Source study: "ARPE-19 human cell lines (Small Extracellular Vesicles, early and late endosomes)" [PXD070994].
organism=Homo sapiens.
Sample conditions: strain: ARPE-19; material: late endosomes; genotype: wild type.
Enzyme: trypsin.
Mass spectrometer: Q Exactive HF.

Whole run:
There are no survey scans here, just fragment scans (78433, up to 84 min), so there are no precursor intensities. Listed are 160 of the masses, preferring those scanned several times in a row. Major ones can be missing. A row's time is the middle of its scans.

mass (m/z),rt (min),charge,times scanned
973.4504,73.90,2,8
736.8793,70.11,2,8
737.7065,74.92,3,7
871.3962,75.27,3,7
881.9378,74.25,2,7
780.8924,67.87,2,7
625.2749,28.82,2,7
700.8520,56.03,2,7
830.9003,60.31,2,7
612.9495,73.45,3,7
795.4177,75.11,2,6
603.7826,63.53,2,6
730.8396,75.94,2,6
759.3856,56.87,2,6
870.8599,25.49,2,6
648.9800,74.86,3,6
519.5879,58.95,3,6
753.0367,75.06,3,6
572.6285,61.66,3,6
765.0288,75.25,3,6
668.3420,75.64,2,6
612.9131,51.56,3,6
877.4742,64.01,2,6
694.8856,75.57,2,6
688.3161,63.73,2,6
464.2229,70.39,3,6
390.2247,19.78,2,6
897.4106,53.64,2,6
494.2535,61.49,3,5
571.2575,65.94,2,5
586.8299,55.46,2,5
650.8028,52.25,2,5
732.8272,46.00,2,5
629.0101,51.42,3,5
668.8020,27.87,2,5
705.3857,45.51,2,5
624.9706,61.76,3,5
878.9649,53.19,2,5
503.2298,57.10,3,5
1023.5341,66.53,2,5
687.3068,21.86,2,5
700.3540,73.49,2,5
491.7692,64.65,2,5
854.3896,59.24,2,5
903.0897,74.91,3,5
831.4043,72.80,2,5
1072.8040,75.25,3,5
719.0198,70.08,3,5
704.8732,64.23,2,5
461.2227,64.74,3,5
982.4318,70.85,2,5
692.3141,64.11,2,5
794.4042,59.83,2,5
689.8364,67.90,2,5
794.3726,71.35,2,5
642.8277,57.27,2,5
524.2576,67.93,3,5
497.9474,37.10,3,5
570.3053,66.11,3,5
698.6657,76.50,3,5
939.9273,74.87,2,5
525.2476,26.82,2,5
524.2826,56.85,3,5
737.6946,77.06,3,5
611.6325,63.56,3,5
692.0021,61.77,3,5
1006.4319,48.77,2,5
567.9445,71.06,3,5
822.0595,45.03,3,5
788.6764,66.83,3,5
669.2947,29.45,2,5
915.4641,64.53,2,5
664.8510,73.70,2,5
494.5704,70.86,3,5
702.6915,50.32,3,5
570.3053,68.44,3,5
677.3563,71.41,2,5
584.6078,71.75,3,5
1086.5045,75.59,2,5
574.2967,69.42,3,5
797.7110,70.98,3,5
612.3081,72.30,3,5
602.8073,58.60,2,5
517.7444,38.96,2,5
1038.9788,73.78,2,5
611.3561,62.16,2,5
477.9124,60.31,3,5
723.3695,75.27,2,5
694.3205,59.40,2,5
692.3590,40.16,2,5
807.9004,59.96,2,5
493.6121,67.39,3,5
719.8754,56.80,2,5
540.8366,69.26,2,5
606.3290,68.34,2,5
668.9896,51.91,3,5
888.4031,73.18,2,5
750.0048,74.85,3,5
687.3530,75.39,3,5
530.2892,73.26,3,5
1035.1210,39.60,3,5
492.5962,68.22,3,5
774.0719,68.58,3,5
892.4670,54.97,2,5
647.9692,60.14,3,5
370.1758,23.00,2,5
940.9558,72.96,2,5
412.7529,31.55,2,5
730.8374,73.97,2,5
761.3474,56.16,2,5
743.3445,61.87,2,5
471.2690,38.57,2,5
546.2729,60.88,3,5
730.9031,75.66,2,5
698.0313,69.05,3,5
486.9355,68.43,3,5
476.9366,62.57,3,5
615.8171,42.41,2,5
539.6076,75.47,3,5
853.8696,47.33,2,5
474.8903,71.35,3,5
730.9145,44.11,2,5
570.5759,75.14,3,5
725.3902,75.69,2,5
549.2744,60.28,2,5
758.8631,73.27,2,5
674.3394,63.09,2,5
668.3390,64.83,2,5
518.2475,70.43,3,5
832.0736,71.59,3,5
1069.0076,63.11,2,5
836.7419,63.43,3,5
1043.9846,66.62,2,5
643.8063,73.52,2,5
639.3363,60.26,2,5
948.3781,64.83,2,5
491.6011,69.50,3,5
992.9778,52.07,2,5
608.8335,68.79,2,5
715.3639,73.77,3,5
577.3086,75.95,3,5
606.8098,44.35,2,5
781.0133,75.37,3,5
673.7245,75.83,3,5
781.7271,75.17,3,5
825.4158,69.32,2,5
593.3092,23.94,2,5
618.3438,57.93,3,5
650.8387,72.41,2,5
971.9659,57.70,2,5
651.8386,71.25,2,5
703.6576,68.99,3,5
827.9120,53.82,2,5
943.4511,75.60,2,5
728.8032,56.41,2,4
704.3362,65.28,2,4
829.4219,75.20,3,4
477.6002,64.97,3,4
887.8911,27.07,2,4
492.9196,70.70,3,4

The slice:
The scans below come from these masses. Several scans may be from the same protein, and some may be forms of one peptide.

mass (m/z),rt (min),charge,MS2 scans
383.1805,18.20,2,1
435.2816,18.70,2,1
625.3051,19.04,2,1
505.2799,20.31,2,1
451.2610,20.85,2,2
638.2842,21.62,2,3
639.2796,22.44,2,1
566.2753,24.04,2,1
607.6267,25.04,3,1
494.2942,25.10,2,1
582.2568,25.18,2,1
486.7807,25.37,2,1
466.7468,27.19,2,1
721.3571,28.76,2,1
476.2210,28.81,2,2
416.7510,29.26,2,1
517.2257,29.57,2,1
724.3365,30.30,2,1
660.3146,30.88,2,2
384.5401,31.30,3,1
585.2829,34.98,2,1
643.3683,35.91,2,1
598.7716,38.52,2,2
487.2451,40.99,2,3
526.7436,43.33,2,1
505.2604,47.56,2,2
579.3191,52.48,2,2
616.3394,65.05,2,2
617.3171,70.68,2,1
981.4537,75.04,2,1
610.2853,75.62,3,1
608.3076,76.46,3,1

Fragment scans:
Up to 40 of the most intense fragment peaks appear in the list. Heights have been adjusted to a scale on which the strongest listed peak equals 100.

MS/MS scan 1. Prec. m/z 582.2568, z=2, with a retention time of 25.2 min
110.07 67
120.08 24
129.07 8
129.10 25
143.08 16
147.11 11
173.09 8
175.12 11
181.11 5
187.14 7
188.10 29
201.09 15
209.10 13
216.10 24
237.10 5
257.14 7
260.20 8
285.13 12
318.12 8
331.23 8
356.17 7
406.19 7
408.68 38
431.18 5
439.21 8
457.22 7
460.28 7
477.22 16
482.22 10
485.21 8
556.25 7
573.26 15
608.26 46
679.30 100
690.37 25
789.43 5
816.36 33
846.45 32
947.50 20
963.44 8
Proposed sequence: EAFHAMAAC[Carbamidomethyl]R
Confidence: 99%
Assignments: 679.30 -> y6, 110.07 -> immonium H, 608.26 -> y5, 408.68 -> y7^2, 816.36 -> y7, 120.08 -> immonium F, 143.08 -> internal AA, 477.22 -> y4, 573.26 -> prec-H2O^2, 201.09 -> b2, 209.10 -> internal HA, 285.13 -> internal FH, 175.12 -> y1, 482.22 -> y8^2, 173.09 -> a2, 485.21 -> b4, 318.12 -> y2-NH3, 963.44 -> y8, 457.22 -> a4, 556.25 -> b5, 356.17 -> internal AFH, 257.14 -> internal FH-CO, 406.19 -> y3, 181.11 -> internal HA-CO
Likely also present: NTTGVTEEALK/2 at m/z 581.80, with 147.11 -> y1, 216.10 -> b2, 260.20 -> y2, 331.23 -> y3, 460.28 -> y4, 690.37 -> y6, 789.43 -> y7, 846.45 -> y8, 947.50 -> y9

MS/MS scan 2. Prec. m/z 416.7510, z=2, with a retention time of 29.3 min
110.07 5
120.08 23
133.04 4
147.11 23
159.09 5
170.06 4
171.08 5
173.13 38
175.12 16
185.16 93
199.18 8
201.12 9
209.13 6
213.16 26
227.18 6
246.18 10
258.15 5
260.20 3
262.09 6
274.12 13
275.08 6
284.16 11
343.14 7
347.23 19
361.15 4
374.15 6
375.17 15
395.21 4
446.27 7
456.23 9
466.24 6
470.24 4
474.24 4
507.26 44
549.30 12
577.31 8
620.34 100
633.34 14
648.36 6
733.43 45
Proposed sequence: VLIC[Carbamidomethyl]TVK
Confidence: 99%
Assignments: 620.34 -> y5, 185.16 -> a2, 733.43 -> y6, 507.26 -> y4, 173.13 -> internal TV-CO, 213.16 -> b2, 147.11 -> y1, 347.23 -> y3, 375.17 -> internal IC[Carbamidomethyl]T, 274.12 -> internal IC[Carbamidomethyl], 246.18 -> y2, 201.12 -> internal TV, 199.18 -> internal LI-CO, 343.14 -> internal C[Carbamidomethyl]TV-H2O, 227.18 -> internal LI, 262.09 -> internal C[Carbamidomethyl]T, 361.15 -> internal C[Carbamidomethyl]TV, 474.24 -> internal IC[Carbamidomethyl]TV, 133.04 -> immonium C(cam)

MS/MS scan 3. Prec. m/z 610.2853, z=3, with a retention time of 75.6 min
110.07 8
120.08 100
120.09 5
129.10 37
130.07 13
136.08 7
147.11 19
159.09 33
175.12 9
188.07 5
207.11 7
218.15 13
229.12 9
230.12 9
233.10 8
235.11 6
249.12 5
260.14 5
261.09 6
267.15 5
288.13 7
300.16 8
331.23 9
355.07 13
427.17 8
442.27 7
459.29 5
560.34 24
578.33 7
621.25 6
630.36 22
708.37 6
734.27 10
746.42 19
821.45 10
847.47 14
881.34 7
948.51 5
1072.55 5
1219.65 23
Proposed sequence: MEKDDDFTTWTQLAK
Confidence: 99%
Assignments: 120.08 -> immonium F, 129.10 -> y1-H2O, 159.09 -> immonium W, 560.34 -> y5, 746.42 -> y6, 147.11 -> y1, 847.47 -> y7, 218.15 -> y2, 734.27 -> b6, 230.12 -> internal TQ, 331.23 -> y3, 233.10 -> a2, 442.27 -> y4-NH3, 881.34 -> b7, 288.13 -> internal TW, 261.09 -> b2, 249.12 -> internal FT, 459.29 -> y4, 260.14 -> internal TW-CO, 948.51 -> y8

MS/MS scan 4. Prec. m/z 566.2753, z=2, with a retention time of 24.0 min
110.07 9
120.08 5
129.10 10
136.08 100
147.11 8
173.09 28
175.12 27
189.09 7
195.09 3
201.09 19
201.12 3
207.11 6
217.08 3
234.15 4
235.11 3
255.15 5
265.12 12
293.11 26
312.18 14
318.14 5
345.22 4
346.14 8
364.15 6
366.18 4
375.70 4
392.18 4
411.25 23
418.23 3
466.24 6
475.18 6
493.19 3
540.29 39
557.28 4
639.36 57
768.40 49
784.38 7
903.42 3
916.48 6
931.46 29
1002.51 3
Proposed sequence: EAYEVEVHR
Confidence: 99%
Assignments: 136.08 -> immonium Y, 639.36 -> y5, 768.40 -> y6, 540.29 -> y4, 931.46 -> y7, 173.09 -> a2, 175.12 -> y1, 293.11 -> internal YE, 411.25 -> y3, 201.09 -> b2, 312.18 -> y2, 265.12 -> internal YE-CO, 110.07 -> immonium H, 346.14 -> b3-H2O, 475.18 -> b4-H2O, 466.24 -> y7^2, 364.15 -> b3, 207.11 -> internal AY-CO, 366.18 -> internal EVH, 375.70 -> y6-H2O^2, 392.18 -> internal YEV, 1002.51 -> y8, 493.19 -> b4, 235.11 -> internal AY

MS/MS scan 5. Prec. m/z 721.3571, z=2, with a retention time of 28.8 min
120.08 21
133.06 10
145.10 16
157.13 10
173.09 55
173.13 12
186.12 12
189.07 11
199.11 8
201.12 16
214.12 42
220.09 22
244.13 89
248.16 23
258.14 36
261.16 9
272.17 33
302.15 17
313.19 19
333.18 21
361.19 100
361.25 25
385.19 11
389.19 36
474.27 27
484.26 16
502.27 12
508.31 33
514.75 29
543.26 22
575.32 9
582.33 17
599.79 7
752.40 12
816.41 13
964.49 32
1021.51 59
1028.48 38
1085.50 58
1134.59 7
Proposed sequence: TAALGPDSM[Oxidation]GGPVPR
Confidence: 99%
Assignments: 244.13 -> b3, 1021.51 -> y11-CH4SO, 1085.50 -> y11, 173.09 -> b2, 1028.48 -> y10, 272.17 -> y2, 964.49 -> y10-CH4SO, 514.75 -> y10^2, 543.26 -> y11^2, 313.19 -> internal AALG, 582.33 -> y6, 145.10 -> a2, 816.41 -> y8, 752.40 -> y8-CH4SO, 599.79 -> y12^2, 1134.59 -> y12-CH4SO

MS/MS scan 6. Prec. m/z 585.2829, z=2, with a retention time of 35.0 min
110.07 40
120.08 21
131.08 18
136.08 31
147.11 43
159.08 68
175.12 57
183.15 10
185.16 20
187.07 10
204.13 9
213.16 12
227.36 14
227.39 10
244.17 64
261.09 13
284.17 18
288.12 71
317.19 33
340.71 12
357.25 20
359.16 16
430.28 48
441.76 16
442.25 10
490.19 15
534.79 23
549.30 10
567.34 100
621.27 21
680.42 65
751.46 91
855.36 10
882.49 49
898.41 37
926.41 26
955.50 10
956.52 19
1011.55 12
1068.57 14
Proposed sequence: RSDFDFSAPK
Confidence: 90%
Assignments: 244.17 -> y2, 147.11 -> y1, 898.41 -> a8, 926.41 -> b8, 621.27 -> b5, 120.08 -> immonium F, 855.36 -> b7, 549.30 -> y5

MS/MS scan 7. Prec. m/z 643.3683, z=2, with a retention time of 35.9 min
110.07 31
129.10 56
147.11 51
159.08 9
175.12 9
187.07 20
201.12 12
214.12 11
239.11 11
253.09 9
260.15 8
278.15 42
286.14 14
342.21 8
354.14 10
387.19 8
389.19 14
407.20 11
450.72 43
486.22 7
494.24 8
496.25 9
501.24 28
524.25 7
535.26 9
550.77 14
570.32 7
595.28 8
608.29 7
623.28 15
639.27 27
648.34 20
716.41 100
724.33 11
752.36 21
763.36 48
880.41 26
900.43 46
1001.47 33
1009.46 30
Proposed sequence: KNVIDPPIYAR
Confidence: 90%
Assignments: 716.41 -> y6, 175.12 -> y1, 342.21 -> b3, 570.32 -> b5

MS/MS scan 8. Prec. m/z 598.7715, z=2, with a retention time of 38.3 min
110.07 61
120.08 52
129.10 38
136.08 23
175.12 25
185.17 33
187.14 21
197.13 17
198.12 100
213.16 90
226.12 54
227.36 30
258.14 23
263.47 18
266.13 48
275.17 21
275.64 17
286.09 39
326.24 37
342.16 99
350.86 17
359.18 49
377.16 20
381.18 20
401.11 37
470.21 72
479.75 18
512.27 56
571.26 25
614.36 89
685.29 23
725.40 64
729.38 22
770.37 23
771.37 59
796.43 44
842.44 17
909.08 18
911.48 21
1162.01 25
Proposed sequence: C[Pyro-carbamidomethyl]AADAGRPPGEL
Confidence: 40%
Assignments: 725.40 -> y7, 512.27 -> y5, 796.43 -> y8, 286.09 -> b3, 401.11 -> b4, 685.29 -> b7

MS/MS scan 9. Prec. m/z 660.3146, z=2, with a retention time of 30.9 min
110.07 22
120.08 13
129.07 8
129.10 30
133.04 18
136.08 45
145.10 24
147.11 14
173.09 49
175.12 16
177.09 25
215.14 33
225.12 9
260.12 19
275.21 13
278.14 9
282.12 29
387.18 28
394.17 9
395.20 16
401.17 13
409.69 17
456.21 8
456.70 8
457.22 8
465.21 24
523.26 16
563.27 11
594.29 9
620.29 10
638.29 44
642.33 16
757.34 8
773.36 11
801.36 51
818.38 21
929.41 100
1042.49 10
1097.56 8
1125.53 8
Proposed sequence: SGHIQDYQITAS
Confidence: 99%
Assignments: 929.41 -> b8, 801.36 -> b7, 173.09 -> internal TA, 136.08 -> immonium Y, 638.29 -> b6, 215.14 -> internal IT, 282.12 -> b3, 177.09 -> y2, 465.21 -> b8^2, 145.10 -> internal TA-CO, 110.07 -> immonium H, 260.12 -> y3-H2O, 395.20 -> b4, 523.26 -> b5, 401.17 -> b7^2, 563.27 -> b10-H2O^2, 1042.49 -> b9, 278.14 -> y3, 456.70 -> b8-NH3^2, 456.21 -> b8-H2O^2, 1125.53 -> b10-H2O

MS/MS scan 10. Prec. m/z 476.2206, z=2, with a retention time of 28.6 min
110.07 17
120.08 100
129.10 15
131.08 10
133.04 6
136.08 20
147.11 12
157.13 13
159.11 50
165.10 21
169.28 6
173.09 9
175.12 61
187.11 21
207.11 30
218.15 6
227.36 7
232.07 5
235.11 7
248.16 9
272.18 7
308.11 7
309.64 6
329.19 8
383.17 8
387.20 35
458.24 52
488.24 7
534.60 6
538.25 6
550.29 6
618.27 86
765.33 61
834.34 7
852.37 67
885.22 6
Proposed sequence: VSFC[Carbamidomethyl]APDR
Confidence: 99%
Assignments: 120.08 -> immonium F, 618.27 -> y5, 852.37 -> y7, 765.33 -> y6, 175.12 -> y1, 458.24 -> y4, 159.11 -> a2, 387.20 -> y3, 187.11 -> b2, 383.17 -> y6^2, 308.11 -> internal FC[Carbamidomethyl], 133.04 -> immonium C(cam), 309.64 -> y5^2, 232.07 -> internal C[Carbamidomethyl]A

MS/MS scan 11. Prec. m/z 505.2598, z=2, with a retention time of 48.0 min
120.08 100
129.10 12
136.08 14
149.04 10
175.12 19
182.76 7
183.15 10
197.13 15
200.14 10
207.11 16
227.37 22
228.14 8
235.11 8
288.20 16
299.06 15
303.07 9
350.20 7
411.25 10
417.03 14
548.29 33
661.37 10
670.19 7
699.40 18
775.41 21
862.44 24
Proposed sequence: FSNIMEIR
Confidence: 99%
Assignments: 120.08 -> immonium F, 548.29 -> y4, 862.44 -> y7, 775.41 -> y6, 175.12 -> y1, 288.20 -> y2, 207.11 -> a2, 200.14 -> internal NI-CO, 661.37 -> y5, 235.11 -> b2, 228.14 -> internal NI

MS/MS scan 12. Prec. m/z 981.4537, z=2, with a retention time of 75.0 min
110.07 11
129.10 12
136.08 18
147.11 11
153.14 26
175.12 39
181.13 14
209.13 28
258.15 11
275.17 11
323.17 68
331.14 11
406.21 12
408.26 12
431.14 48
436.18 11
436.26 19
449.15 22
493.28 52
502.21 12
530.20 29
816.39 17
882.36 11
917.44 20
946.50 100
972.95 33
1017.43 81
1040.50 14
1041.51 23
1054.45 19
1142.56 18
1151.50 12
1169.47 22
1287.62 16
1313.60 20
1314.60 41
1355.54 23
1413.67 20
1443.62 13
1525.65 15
Proposed sequence: MAQPAHASDEIYEIMQK
Confidence: 90%
Assignments: 1314.60 -> b12, 972.95 -> prec-NH3^2, 136.08 -> immonium Y, 816.39 -> y14^2, 1443.62 -> b13, 129.10 -> y1-H2O, 406.21 -> y3, 1151.50 -> b11, 331.14 -> b3, 147.11 -> y1, 110.07 -> immonium H, 258.15 -> y2-NH3, 275.17 -> y2

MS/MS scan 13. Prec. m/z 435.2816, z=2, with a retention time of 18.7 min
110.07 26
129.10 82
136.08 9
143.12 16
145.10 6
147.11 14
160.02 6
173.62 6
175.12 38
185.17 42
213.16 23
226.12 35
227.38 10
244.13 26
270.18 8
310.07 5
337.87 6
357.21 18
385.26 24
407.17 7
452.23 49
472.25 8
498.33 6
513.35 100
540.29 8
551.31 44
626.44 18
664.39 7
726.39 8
Proposed sequence: DKIPIRK
Confidence: 80%
Assignments: 513.35 -> y4, 129.10 -> y1-H2O, 226.12 -> b2-H2O, 244.13 -> b2, 626.44 -> y5, 357.21 -> b3, 147.11 -> y1

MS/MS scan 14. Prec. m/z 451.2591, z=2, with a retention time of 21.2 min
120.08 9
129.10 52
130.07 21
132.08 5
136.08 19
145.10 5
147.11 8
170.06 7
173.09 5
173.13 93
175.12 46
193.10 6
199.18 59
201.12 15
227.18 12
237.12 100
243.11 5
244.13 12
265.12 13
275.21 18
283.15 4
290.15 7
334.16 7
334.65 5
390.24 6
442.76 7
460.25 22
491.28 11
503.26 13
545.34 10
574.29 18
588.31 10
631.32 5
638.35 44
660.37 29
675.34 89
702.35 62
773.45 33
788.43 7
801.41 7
Proposed sequence: LITAAQER
Confidence: 95%
Assignments: 675.34 -> y6, 199.18 -> a2, 175.12 -> y1, 574.29 -> y5, 503.26 -> y4, 244.13 -> internal TAA, 227.18 -> b2, 788.43 -> y7
Likely also present: TYFTDKK/2 at m/z 451.74, with 147.11 -> y1, 265.12 -> b2, 275.21 -> y2, 390.24 -> y3, 491.28 -> y4, 638.35 -> y5, 801.41 -> y6

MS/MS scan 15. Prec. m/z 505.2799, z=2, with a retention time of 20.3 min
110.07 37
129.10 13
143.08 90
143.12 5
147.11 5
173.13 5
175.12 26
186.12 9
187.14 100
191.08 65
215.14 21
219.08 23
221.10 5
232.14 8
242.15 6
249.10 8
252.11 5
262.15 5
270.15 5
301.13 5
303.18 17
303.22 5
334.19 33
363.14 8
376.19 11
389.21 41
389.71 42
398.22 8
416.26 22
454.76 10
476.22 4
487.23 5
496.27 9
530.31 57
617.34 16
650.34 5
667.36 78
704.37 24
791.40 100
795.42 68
Proposed sequence: TLQHNLAGR
Confidence: 99%
Assignments: 187.14 -> a2, 667.36 -> y6, 795.42 -> y7, 530.31 -> y5, 389.71 -> y7-NH3^2, 110.07 -> immonium H, 334.19 -> y6^2, 175.12 -> y1, 416.26 -> y4, 215.14 -> b2, 303.18 -> y3, 454.76 -> y8^2, 496.27 -> prec-H2O^2, 232.14 -> y2, 398.22 -> y7^2, 242.15 -> internal LQ, 252.11 -> internal HN, 650.34 -> y6-NH3

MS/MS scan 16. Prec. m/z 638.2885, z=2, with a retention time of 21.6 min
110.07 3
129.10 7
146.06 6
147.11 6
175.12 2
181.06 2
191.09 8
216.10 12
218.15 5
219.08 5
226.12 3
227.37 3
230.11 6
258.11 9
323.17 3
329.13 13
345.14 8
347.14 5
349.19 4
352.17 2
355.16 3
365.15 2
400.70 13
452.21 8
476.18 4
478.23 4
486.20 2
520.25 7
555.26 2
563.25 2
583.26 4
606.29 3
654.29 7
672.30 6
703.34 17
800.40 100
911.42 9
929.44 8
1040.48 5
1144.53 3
Proposed sequence: MSQEPPQEMAK
Confidence: 99%
Assignments: 800.40 -> y7, 703.34 -> y6, 400.70 -> y7^2, 329.13 -> b3-H2O, 216.10 -> internal SQ, 258.11 -> internal QE, 911.42 -> y8-H2O, 345.14 -> internal SQE, 929.44 -> y8, 191.09 -> a2, 452.21 -> internal QEPP, 520.25 -> y9-H2O^2, 654.29 -> internal PPQEMA, 129.10 -> y1-H2O, 147.11 -> y1, 230.11 -> internal QE-CO, 1040.48 -> y9-NH3, 219.08 -> b2, 347.14 -> b3, 218.15 -> y2, 583.26 -> internal PPQEM, 476.18 -> b4, 478.23 -> y4, 349.19 -> y3, 1144.53 -> y10, 226.12 -> internal PQ, 323.17 -> internal PPQ, 606.29 -> y5, 486.20 -> internal PQEM, 352.17 -> y6^2

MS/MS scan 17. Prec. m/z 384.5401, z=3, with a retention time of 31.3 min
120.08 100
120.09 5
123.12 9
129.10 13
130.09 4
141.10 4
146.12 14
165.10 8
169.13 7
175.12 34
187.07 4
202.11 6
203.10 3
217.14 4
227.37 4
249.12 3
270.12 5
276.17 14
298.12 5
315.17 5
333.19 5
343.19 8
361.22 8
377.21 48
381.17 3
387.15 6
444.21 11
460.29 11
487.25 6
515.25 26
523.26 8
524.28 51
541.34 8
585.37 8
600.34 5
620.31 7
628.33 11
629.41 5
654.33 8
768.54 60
Proposed sequence: KGEEALFTTR
Confidence: 99%
Assignments: 120.08 -> immonium F, 524.28 -> y4, 377.21 -> y3, 175.12 -> y1, 515.25 -> b5, 276.17 -> y2, 444.21 -> b4, 628.33 -> b6, 487.25 -> a5, 387.15 -> internal GEEA, 315.17 -> b3, 187.07 -> internal GE, 203.10 -> internal TT, 249.12 -> b5-H2O^2

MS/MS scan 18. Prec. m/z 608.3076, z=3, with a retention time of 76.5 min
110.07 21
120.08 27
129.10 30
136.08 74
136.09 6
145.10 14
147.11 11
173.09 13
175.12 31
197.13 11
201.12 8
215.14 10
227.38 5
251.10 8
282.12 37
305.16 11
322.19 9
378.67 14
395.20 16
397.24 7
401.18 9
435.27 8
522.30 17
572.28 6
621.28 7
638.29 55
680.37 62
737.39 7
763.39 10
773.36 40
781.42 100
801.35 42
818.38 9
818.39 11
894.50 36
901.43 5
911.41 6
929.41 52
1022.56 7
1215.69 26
Compared with scan 9, this peptide measures about 503.29 Da heavier. Recurring here: scan 9's b3, b4, b6, b7, b7^2 and b8. Moved by the same mass: that scan's y2 to 680.37 (y6 here), y3 to 781.42 (y7 here).
Proposed sequence: SGHIQDYQITASSIFR
Confidence: 99%
Assignments: 781.42 -> y7, 136.08 -> immonium Y, 680.37 -> y6, 638.29 -> b6, 929.41 -> b8, 801.35 -> b7, 773.36 -> a7, 282.12 -> b3, 894.50 -> y8, 175.12 -> y1, 120.08 -> immonium F, 110.07 -> immonium H, 522.30 -> y4, 395.20 -> b4, 145.10 -> internal TA-CO, 173.09 -> internal TA, 197.13 -> internal IT-H2O, 305.16 -> y2-NH3, 215.14 -> internal IT, 322.19 -> y2, 401.18 -> b7^2, 201.12 -> internal SI, 435.27 -> y3, 1022.56 -> y9, 911.41 -> b8-H2O, 572.28 -> b10^2

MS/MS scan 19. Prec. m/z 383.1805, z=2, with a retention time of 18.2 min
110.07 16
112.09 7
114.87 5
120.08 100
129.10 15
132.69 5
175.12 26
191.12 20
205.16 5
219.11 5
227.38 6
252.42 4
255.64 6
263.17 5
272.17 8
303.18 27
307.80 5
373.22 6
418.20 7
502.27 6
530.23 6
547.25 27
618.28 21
Proposed sequence: FAEDGAR
Confidence: 99%
Assignments: 120.08 -> immonium F, 303.18 -> y3, 547.25 -> y5, 175.12 -> y1, 618.28 -> y6, 191.12 -> a2, 112.09 -> immonium R-NH3, 418.20 -> y4, 219.11 -> b2

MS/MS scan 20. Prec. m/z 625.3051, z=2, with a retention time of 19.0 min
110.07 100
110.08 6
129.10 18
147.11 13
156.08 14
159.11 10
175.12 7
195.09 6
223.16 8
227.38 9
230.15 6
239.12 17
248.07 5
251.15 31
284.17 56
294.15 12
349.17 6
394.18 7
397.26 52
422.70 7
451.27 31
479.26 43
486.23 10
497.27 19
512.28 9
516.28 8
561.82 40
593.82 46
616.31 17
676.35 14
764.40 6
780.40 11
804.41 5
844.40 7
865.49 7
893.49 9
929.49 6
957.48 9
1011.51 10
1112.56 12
Proposed sequence: HTFLQHHSDK
Confidence: 99%
Assignments: 110.07 -> immonium H, 129.10 -> y1-H2O, 616.31 -> prec-H2O^2, 239.12 -> b2, 147.11 -> y1, 1112.56 -> y9, 1011.51 -> y8, 486.23 -> y4, 764.40 -> b6, 349.17 -> y3

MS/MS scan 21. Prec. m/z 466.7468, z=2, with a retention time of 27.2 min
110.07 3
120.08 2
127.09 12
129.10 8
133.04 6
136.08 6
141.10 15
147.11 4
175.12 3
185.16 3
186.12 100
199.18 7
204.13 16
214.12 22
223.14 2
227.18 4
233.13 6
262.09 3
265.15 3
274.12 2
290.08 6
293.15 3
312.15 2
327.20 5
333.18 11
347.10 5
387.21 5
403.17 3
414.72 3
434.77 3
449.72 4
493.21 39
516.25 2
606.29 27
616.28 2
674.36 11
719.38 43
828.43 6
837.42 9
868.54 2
Proposed sequence: NVLIC[Carbamidomethyl]EGK
Confidence: 99%
Assignments: 186.12 -> a2, 719.38 -> y6, 493.21 -> y4, 606.29 -> y5, 214.12 -> b2, 204.13 -> y2, 333.18 -> y3, 129.10 -> y1-H2O, 199.18 -> internal LI-CO, 133.04 -> immonium C(cam), 290.08 -> internal C[Carbamidomethyl]E, 327.20 -> b3, 387.21 -> internal LIC[Carbamidomethyl], 347.10 -> internal C[Carbamidomethyl]EG, 147.11 -> y1, 227.18 -> internal LI, 262.09 -> internal C[Carbamidomethyl]E-CO, 403.17 -> internal IC[Carbamidomethyl]E, 274.12 -> internal IC[Carbamidomethyl], 516.25 -> internal LIC[Carbamidomethyl]E

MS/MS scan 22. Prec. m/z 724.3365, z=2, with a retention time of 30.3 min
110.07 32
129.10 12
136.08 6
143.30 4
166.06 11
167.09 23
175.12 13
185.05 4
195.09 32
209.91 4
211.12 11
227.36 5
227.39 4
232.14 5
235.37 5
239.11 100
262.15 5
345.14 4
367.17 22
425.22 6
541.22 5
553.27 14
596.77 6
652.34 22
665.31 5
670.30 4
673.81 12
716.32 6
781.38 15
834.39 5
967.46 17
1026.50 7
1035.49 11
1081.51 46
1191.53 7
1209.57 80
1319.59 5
Proposed sequence: THQNWEVQYSR
Confidence: 99%
Assignments: 239.11 -> b2, 1209.57 -> y9, 1081.51 -> y8, 110.07 -> immonium H, 367.17 -> b3, 652.34 -> y5, 967.46 -> y7, 781.38 -> y6, 553.27 -> y4, 175.12 -> y1, 673.81 -> y10^2, 211.12 -> a2, 136.08 -> immonium Y, 596.77 -> y9-NH3^2, 262.15 -> y2

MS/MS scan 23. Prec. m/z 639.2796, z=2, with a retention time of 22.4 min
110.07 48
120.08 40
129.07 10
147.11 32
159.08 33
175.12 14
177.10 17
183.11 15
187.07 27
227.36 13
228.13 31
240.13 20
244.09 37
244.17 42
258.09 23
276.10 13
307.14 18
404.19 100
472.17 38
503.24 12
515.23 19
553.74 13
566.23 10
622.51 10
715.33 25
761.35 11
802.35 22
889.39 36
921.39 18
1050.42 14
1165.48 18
Proposed sequence: INEC[Carbamidomethyl]EVEPC[Carbamidomethyl]K
Confidence: 99%
Assignments: 404.19 -> y3, 147.11 -> y1, 228.13 -> b2, 515.23 -> y4-H2O, 921.39 -> y7, 307.14 -> y2, 1050.42 -> y8, 761.35 -> y6

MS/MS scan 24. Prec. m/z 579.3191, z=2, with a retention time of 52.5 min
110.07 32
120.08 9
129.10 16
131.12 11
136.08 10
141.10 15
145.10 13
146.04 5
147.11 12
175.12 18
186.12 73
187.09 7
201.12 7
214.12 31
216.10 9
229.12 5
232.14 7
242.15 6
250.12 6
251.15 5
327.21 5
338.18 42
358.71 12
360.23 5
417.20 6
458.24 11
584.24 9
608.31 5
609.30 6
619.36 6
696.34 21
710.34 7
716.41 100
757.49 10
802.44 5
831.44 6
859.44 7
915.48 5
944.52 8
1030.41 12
Against scan 7, this peptide measures about 128.10 Da lighter. The peaks in common include that scan's y1 and y6. Moved by the same mass: scan 7's b3 to 214.12 (b2 here).
Proposed sequence: NVIDPPIYAR
Confidence: 99%
Assignments: 716.41 -> y6, 186.12 -> a2, 214.12 -> b2, 175.12 -> y1, 358.71 -> y6^2, 136.08 -> immonium Y, 944.52 -> y8, 201.12 -> internal ID-CO, 831.44 -> y7, 619.36 -> y5, 229.12 -> internal ID, 327.21 -> b3

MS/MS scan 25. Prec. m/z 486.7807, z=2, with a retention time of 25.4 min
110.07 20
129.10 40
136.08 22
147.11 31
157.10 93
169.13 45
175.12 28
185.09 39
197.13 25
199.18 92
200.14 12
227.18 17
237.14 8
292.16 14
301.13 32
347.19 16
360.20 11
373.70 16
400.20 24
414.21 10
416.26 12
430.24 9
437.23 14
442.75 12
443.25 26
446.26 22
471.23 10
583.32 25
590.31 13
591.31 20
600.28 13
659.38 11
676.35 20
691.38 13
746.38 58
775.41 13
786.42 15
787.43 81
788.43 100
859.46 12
Proposed sequence: LIYHVAEK
Confidence: 99%
Assignments: 199.18 -> a2, 746.38 -> y6, 129.10 -> y1-H2O, 147.11 -> y1, 583.32 -> y5, 400.20 -> internal YHV, 446.26 -> y4, 136.08 -> immonium Y, 110.07 -> immonium H, 227.18 -> b2, 347.19 -> y3, 373.70 -> y6^2, 292.16 -> y5^2, 859.46 -> y7, 471.23 -> internal YHVA, 414.21 -> internal IYH, 430.24 -> y7^2

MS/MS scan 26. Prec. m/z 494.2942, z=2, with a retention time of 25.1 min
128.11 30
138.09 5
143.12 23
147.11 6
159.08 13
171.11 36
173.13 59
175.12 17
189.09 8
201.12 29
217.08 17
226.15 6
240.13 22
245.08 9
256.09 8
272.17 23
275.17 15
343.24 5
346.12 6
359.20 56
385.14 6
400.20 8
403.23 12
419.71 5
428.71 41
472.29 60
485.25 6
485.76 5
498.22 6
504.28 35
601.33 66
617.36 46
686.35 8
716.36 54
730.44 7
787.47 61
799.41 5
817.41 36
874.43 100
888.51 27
Proposed sequence: VTGIITQGAK
Confidence: 99%
Assignments: 787.47 -> y8, 173.13 -> a2, 617.36 -> y6, 504.28 -> y5, 201.12 -> b2, 888.51 -> y9, 240.13 -> b3-H2O, 275.17 -> y3, 403.23 -> y4, 730.44 -> y7, 147.11 -> y1
Likely also present: LGTDEISPR/2 at m/z 494.26, with 171.11 -> b2, 175.12 -> y1, 359.20 -> y3, 472.29 -> y4, 601.33 -> y5, 716.36 -> y6, 817.41 -> y7, 874.43 -> y8

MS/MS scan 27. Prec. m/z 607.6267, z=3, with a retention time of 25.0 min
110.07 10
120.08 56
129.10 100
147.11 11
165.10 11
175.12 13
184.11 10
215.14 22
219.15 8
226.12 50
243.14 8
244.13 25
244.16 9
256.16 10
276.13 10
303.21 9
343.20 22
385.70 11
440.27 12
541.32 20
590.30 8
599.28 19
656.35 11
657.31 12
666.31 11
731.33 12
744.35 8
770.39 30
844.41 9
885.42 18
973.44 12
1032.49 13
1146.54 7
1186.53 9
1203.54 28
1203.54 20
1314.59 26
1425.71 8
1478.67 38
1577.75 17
Proposed sequence: DKVFQGNFDNDTHRK
Confidence: 99%
Assignments: 129.10 -> y1-H2O, 120.08 -> immonium F, 226.12 -> b2-H2O, 1478.67 -> y12, 770.39 -> y6, 1314.59 -> y11-NH3, 244.13 -> b2, 343.20 -> b3, 541.32 -> y4, 885.42 -> y7, 1577.75 -> y13, 1032.49 -> y8, 440.27 -> y3, 657.31 -> y11-H2O^2, 731.33 -> y12-NH3^2, 147.11 -> y1, 666.31 -> y11^2, 656.35 -> y5, 385.70 -> y6^2, 276.13 -> internal FQ, 110.07 -> immonium H, 1186.53 -> y10-NH3, 303.21 -> y2, 1146.54 -> y9

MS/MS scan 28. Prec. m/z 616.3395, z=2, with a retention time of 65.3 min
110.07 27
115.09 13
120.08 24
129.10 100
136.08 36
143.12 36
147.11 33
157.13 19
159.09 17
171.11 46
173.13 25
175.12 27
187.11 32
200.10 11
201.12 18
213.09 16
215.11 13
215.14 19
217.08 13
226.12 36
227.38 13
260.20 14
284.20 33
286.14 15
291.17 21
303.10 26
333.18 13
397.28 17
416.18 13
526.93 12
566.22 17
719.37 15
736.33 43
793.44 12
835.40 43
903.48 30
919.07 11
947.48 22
Proposed sequence: AVLLVGLC[Carbamidomethyl]DSGK
Confidence: 99%
Assignments: 129.10 -> y1-H2O, 171.11 -> b2, 835.40 -> y8, 736.33 -> y7, 143.12 -> a2, 147.11 -> y1, 284.20 -> b3, 187.11 -> y2-NH3, 291.17 -> y3, 566.22 -> y5, 397.28 -> b4

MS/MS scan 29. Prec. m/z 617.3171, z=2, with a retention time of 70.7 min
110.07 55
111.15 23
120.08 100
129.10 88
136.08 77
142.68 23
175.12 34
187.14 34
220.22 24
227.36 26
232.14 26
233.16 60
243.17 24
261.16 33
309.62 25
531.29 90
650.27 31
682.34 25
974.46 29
Proposed sequence: unidentified

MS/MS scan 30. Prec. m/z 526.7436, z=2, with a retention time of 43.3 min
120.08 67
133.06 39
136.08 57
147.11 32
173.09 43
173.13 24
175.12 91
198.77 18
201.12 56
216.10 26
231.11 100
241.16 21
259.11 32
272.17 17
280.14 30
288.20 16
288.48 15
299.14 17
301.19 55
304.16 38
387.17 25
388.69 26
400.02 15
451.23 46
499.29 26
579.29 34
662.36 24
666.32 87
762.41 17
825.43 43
Proposed sequence: [Gln->pyro-Glu]-QFQSQFER
Confidence: 99%
Assignments: 231.11 -> a2, 175.12 -> y1, 666.32 -> y5, 120.08 -> immonium F, 451.23 -> y3, 304.16 -> y2, 579.29 -> y4, 259.11 -> b2, 216.10 -> internal QS, 388.69 -> y6-H2O^2, 387.17 -> b3

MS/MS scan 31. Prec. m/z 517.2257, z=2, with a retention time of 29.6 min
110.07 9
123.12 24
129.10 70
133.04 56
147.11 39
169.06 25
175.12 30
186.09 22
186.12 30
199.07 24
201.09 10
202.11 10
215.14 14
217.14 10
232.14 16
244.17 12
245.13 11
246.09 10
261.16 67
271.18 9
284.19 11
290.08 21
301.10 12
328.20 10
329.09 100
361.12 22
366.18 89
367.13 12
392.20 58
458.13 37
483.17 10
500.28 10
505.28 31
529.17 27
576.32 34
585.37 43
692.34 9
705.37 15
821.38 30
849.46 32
Proposed sequence: [Gln->pyro-Glu]-QGC[Carbamidomethyl]EALMNK
Confidence: 99%
Assignments: 329.09 -> b3, 129.10 -> y1-H2O, 261.16 -> y2, 392.20 -> y3, 133.04 -> immonium C(cam), 147.11 -> y1, 458.13 -> b4, 576.32 -> y5, 505.28 -> y4, 529.17 -> b5, 169.06 -> b2, 361.12 -> internal C[Carbamidomethyl]EA, 290.08 -> internal C[Carbamidomethyl]E, 705.37 -> y6, 301.10 -> a3, 245.13 -> internal LM, 217.14 -> internal LM-CO, 246.09 -> internal MN, 201.09 -> internal EA

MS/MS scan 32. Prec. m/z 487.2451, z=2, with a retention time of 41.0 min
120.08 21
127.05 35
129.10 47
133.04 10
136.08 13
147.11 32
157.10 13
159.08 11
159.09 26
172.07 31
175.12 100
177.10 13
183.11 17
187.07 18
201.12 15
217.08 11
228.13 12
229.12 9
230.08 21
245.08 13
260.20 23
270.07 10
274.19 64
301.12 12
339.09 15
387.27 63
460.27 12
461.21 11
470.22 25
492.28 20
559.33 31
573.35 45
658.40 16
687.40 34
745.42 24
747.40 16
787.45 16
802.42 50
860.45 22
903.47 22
Proposed sequence: GNDNWLVR
Confidence: 99%
Assignments: 175.12 -> y1, 274.19 -> y2, 387.27 -> y3, 802.42 -> y6, 573.35 -> y4, 687.40 -> y5, 172.07 -> b2, 159.09 -> immonium W, 230.08 -> internal ND, 270.07 -> b3-NH3

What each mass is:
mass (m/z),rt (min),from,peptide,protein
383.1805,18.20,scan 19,FAEDGAR,FZD1
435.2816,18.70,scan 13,DKIPIRK (uncertain),"IGF1R, if the peptide is right"
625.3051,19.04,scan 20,HTFLQHHSDK,PDGFRB
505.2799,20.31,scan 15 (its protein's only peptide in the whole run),TLQHNLAGR,SLC35A5 (rests on one peptide)
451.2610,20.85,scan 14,LITAAQER,MON1B
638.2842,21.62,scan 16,MSQEPPQEMAK,PDGFRB
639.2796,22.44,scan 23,INEC[Carbamidomethyl]EVEPC[Carbamidomethyl]K,EDIL3
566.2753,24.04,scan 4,EAYEVEVHR,POMGNT1
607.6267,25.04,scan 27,DKVFQGNFDNDTHRK,EDIL3
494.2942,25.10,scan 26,VTGIITQGAK,EDIL3
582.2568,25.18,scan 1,EAFHAMAAC[Carbamidomethyl]R,MON1B
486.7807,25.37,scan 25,LIYHVAEK,MON1B
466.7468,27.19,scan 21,NVLIC[Carbamidomethyl]EGK,PDGFRB
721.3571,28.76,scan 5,TAALGPDSM[Oxidation]GGPVPR,YIF1A
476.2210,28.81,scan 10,VSFC[Carbamidomethyl]APDR,NUMB (or a close relative)
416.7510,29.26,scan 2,VLIC[Carbamidomethyl]TVK,POMGNT1
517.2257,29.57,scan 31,[Gln->pyro-Glu]-QGC[Carbamidomethyl]EALMNK,FZD1 (or a close relative)
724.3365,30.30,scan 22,THQNWEVQYSR,YIF1A
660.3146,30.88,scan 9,SGHIQDYQITAS,EDIL3
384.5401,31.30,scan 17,KGEEALFTTR,SEC62
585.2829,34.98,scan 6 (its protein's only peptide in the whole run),RSDFDFSAPK,VPS13A (rests on one peptide)
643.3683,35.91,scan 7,KNVIDPPIYAR,EDIL3
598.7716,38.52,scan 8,C[Pyro-carbamidomethyl]AADAGRPPGEL (only a guess),"SUMF2, if the peptide is right"
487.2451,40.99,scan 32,GNDNWLVR,PI4K2B
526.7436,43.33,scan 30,[Gln->pyro-Glu]-QFQSQFER,PI4K2B
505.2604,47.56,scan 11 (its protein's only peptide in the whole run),FSNIMEIR,SLC35F5 (rests on one peptide)
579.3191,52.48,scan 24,NVIDPPIYAR,EDIL3
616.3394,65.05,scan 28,AVLLVGLC[Carbamidomethyl]DSGK,SRPRB
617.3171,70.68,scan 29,unassigned,-
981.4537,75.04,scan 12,MAQPAHASDEIYEIMQK,PDGFRB
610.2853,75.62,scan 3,MEKDDDFTTWTQLAK,POMGNT1
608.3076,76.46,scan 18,SGHIQDYQITASSIFR,EDIL3

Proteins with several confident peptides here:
- Scans 1, 14 and 25: 3 peptides of Vacuolar fusion protein MON1 homolog B (MON1B, Q7L1V2). These scans cover residues 284-291, 358-367 and 468-475 of its 547 residues.
- Scans 2, 3 and 4: 3 peptides of Protein O-linked-mannose beta-1,2-N-acetylglucosaminyltransferase 1 (POMGNT1, Q8WZA1). These scans cover residues 172-178, 539-547 and 581-595 of its 660 residues.
- Scans 5 and 22: 2 peptides of Protein YIF1A (YIF1A, O95070). These scans cover residues 114-124 and 251-265 of its 293 residues.
- Scans 7, 9, 18, 23, 24, 26 and 27: 7 peptides of EGF-like repeat and discoidin I-like domain-containing protein 3 (EDIL3, O43854). These scans cover residues 120-129, 327-342, 388-397 and 430-454 of its 480 residues.
- Scans 12, 16, 20 and 21: 4 peptides of Platelet-derived growth factor receptor beta (PDGFRB, P09619). These scans cover residues 65-75, 698-707, 831-838 and 923-939 of its 1106 residues.
- Scans 19 and 31: 2 peptides of Frizzled-1 (FZD1, Q9UP38). These scans cover residues 196-204 and 385-391 of its 647 residues. 1 of the peptides could also come from a close relative.
- Scans 30 and 32: 2 peptides of Phosphatidylinositol 4-kinase type 2-beta (PI4K2B, Q8TCG2). These scans cover residues 285-292 and 306-313 of its 481 residues.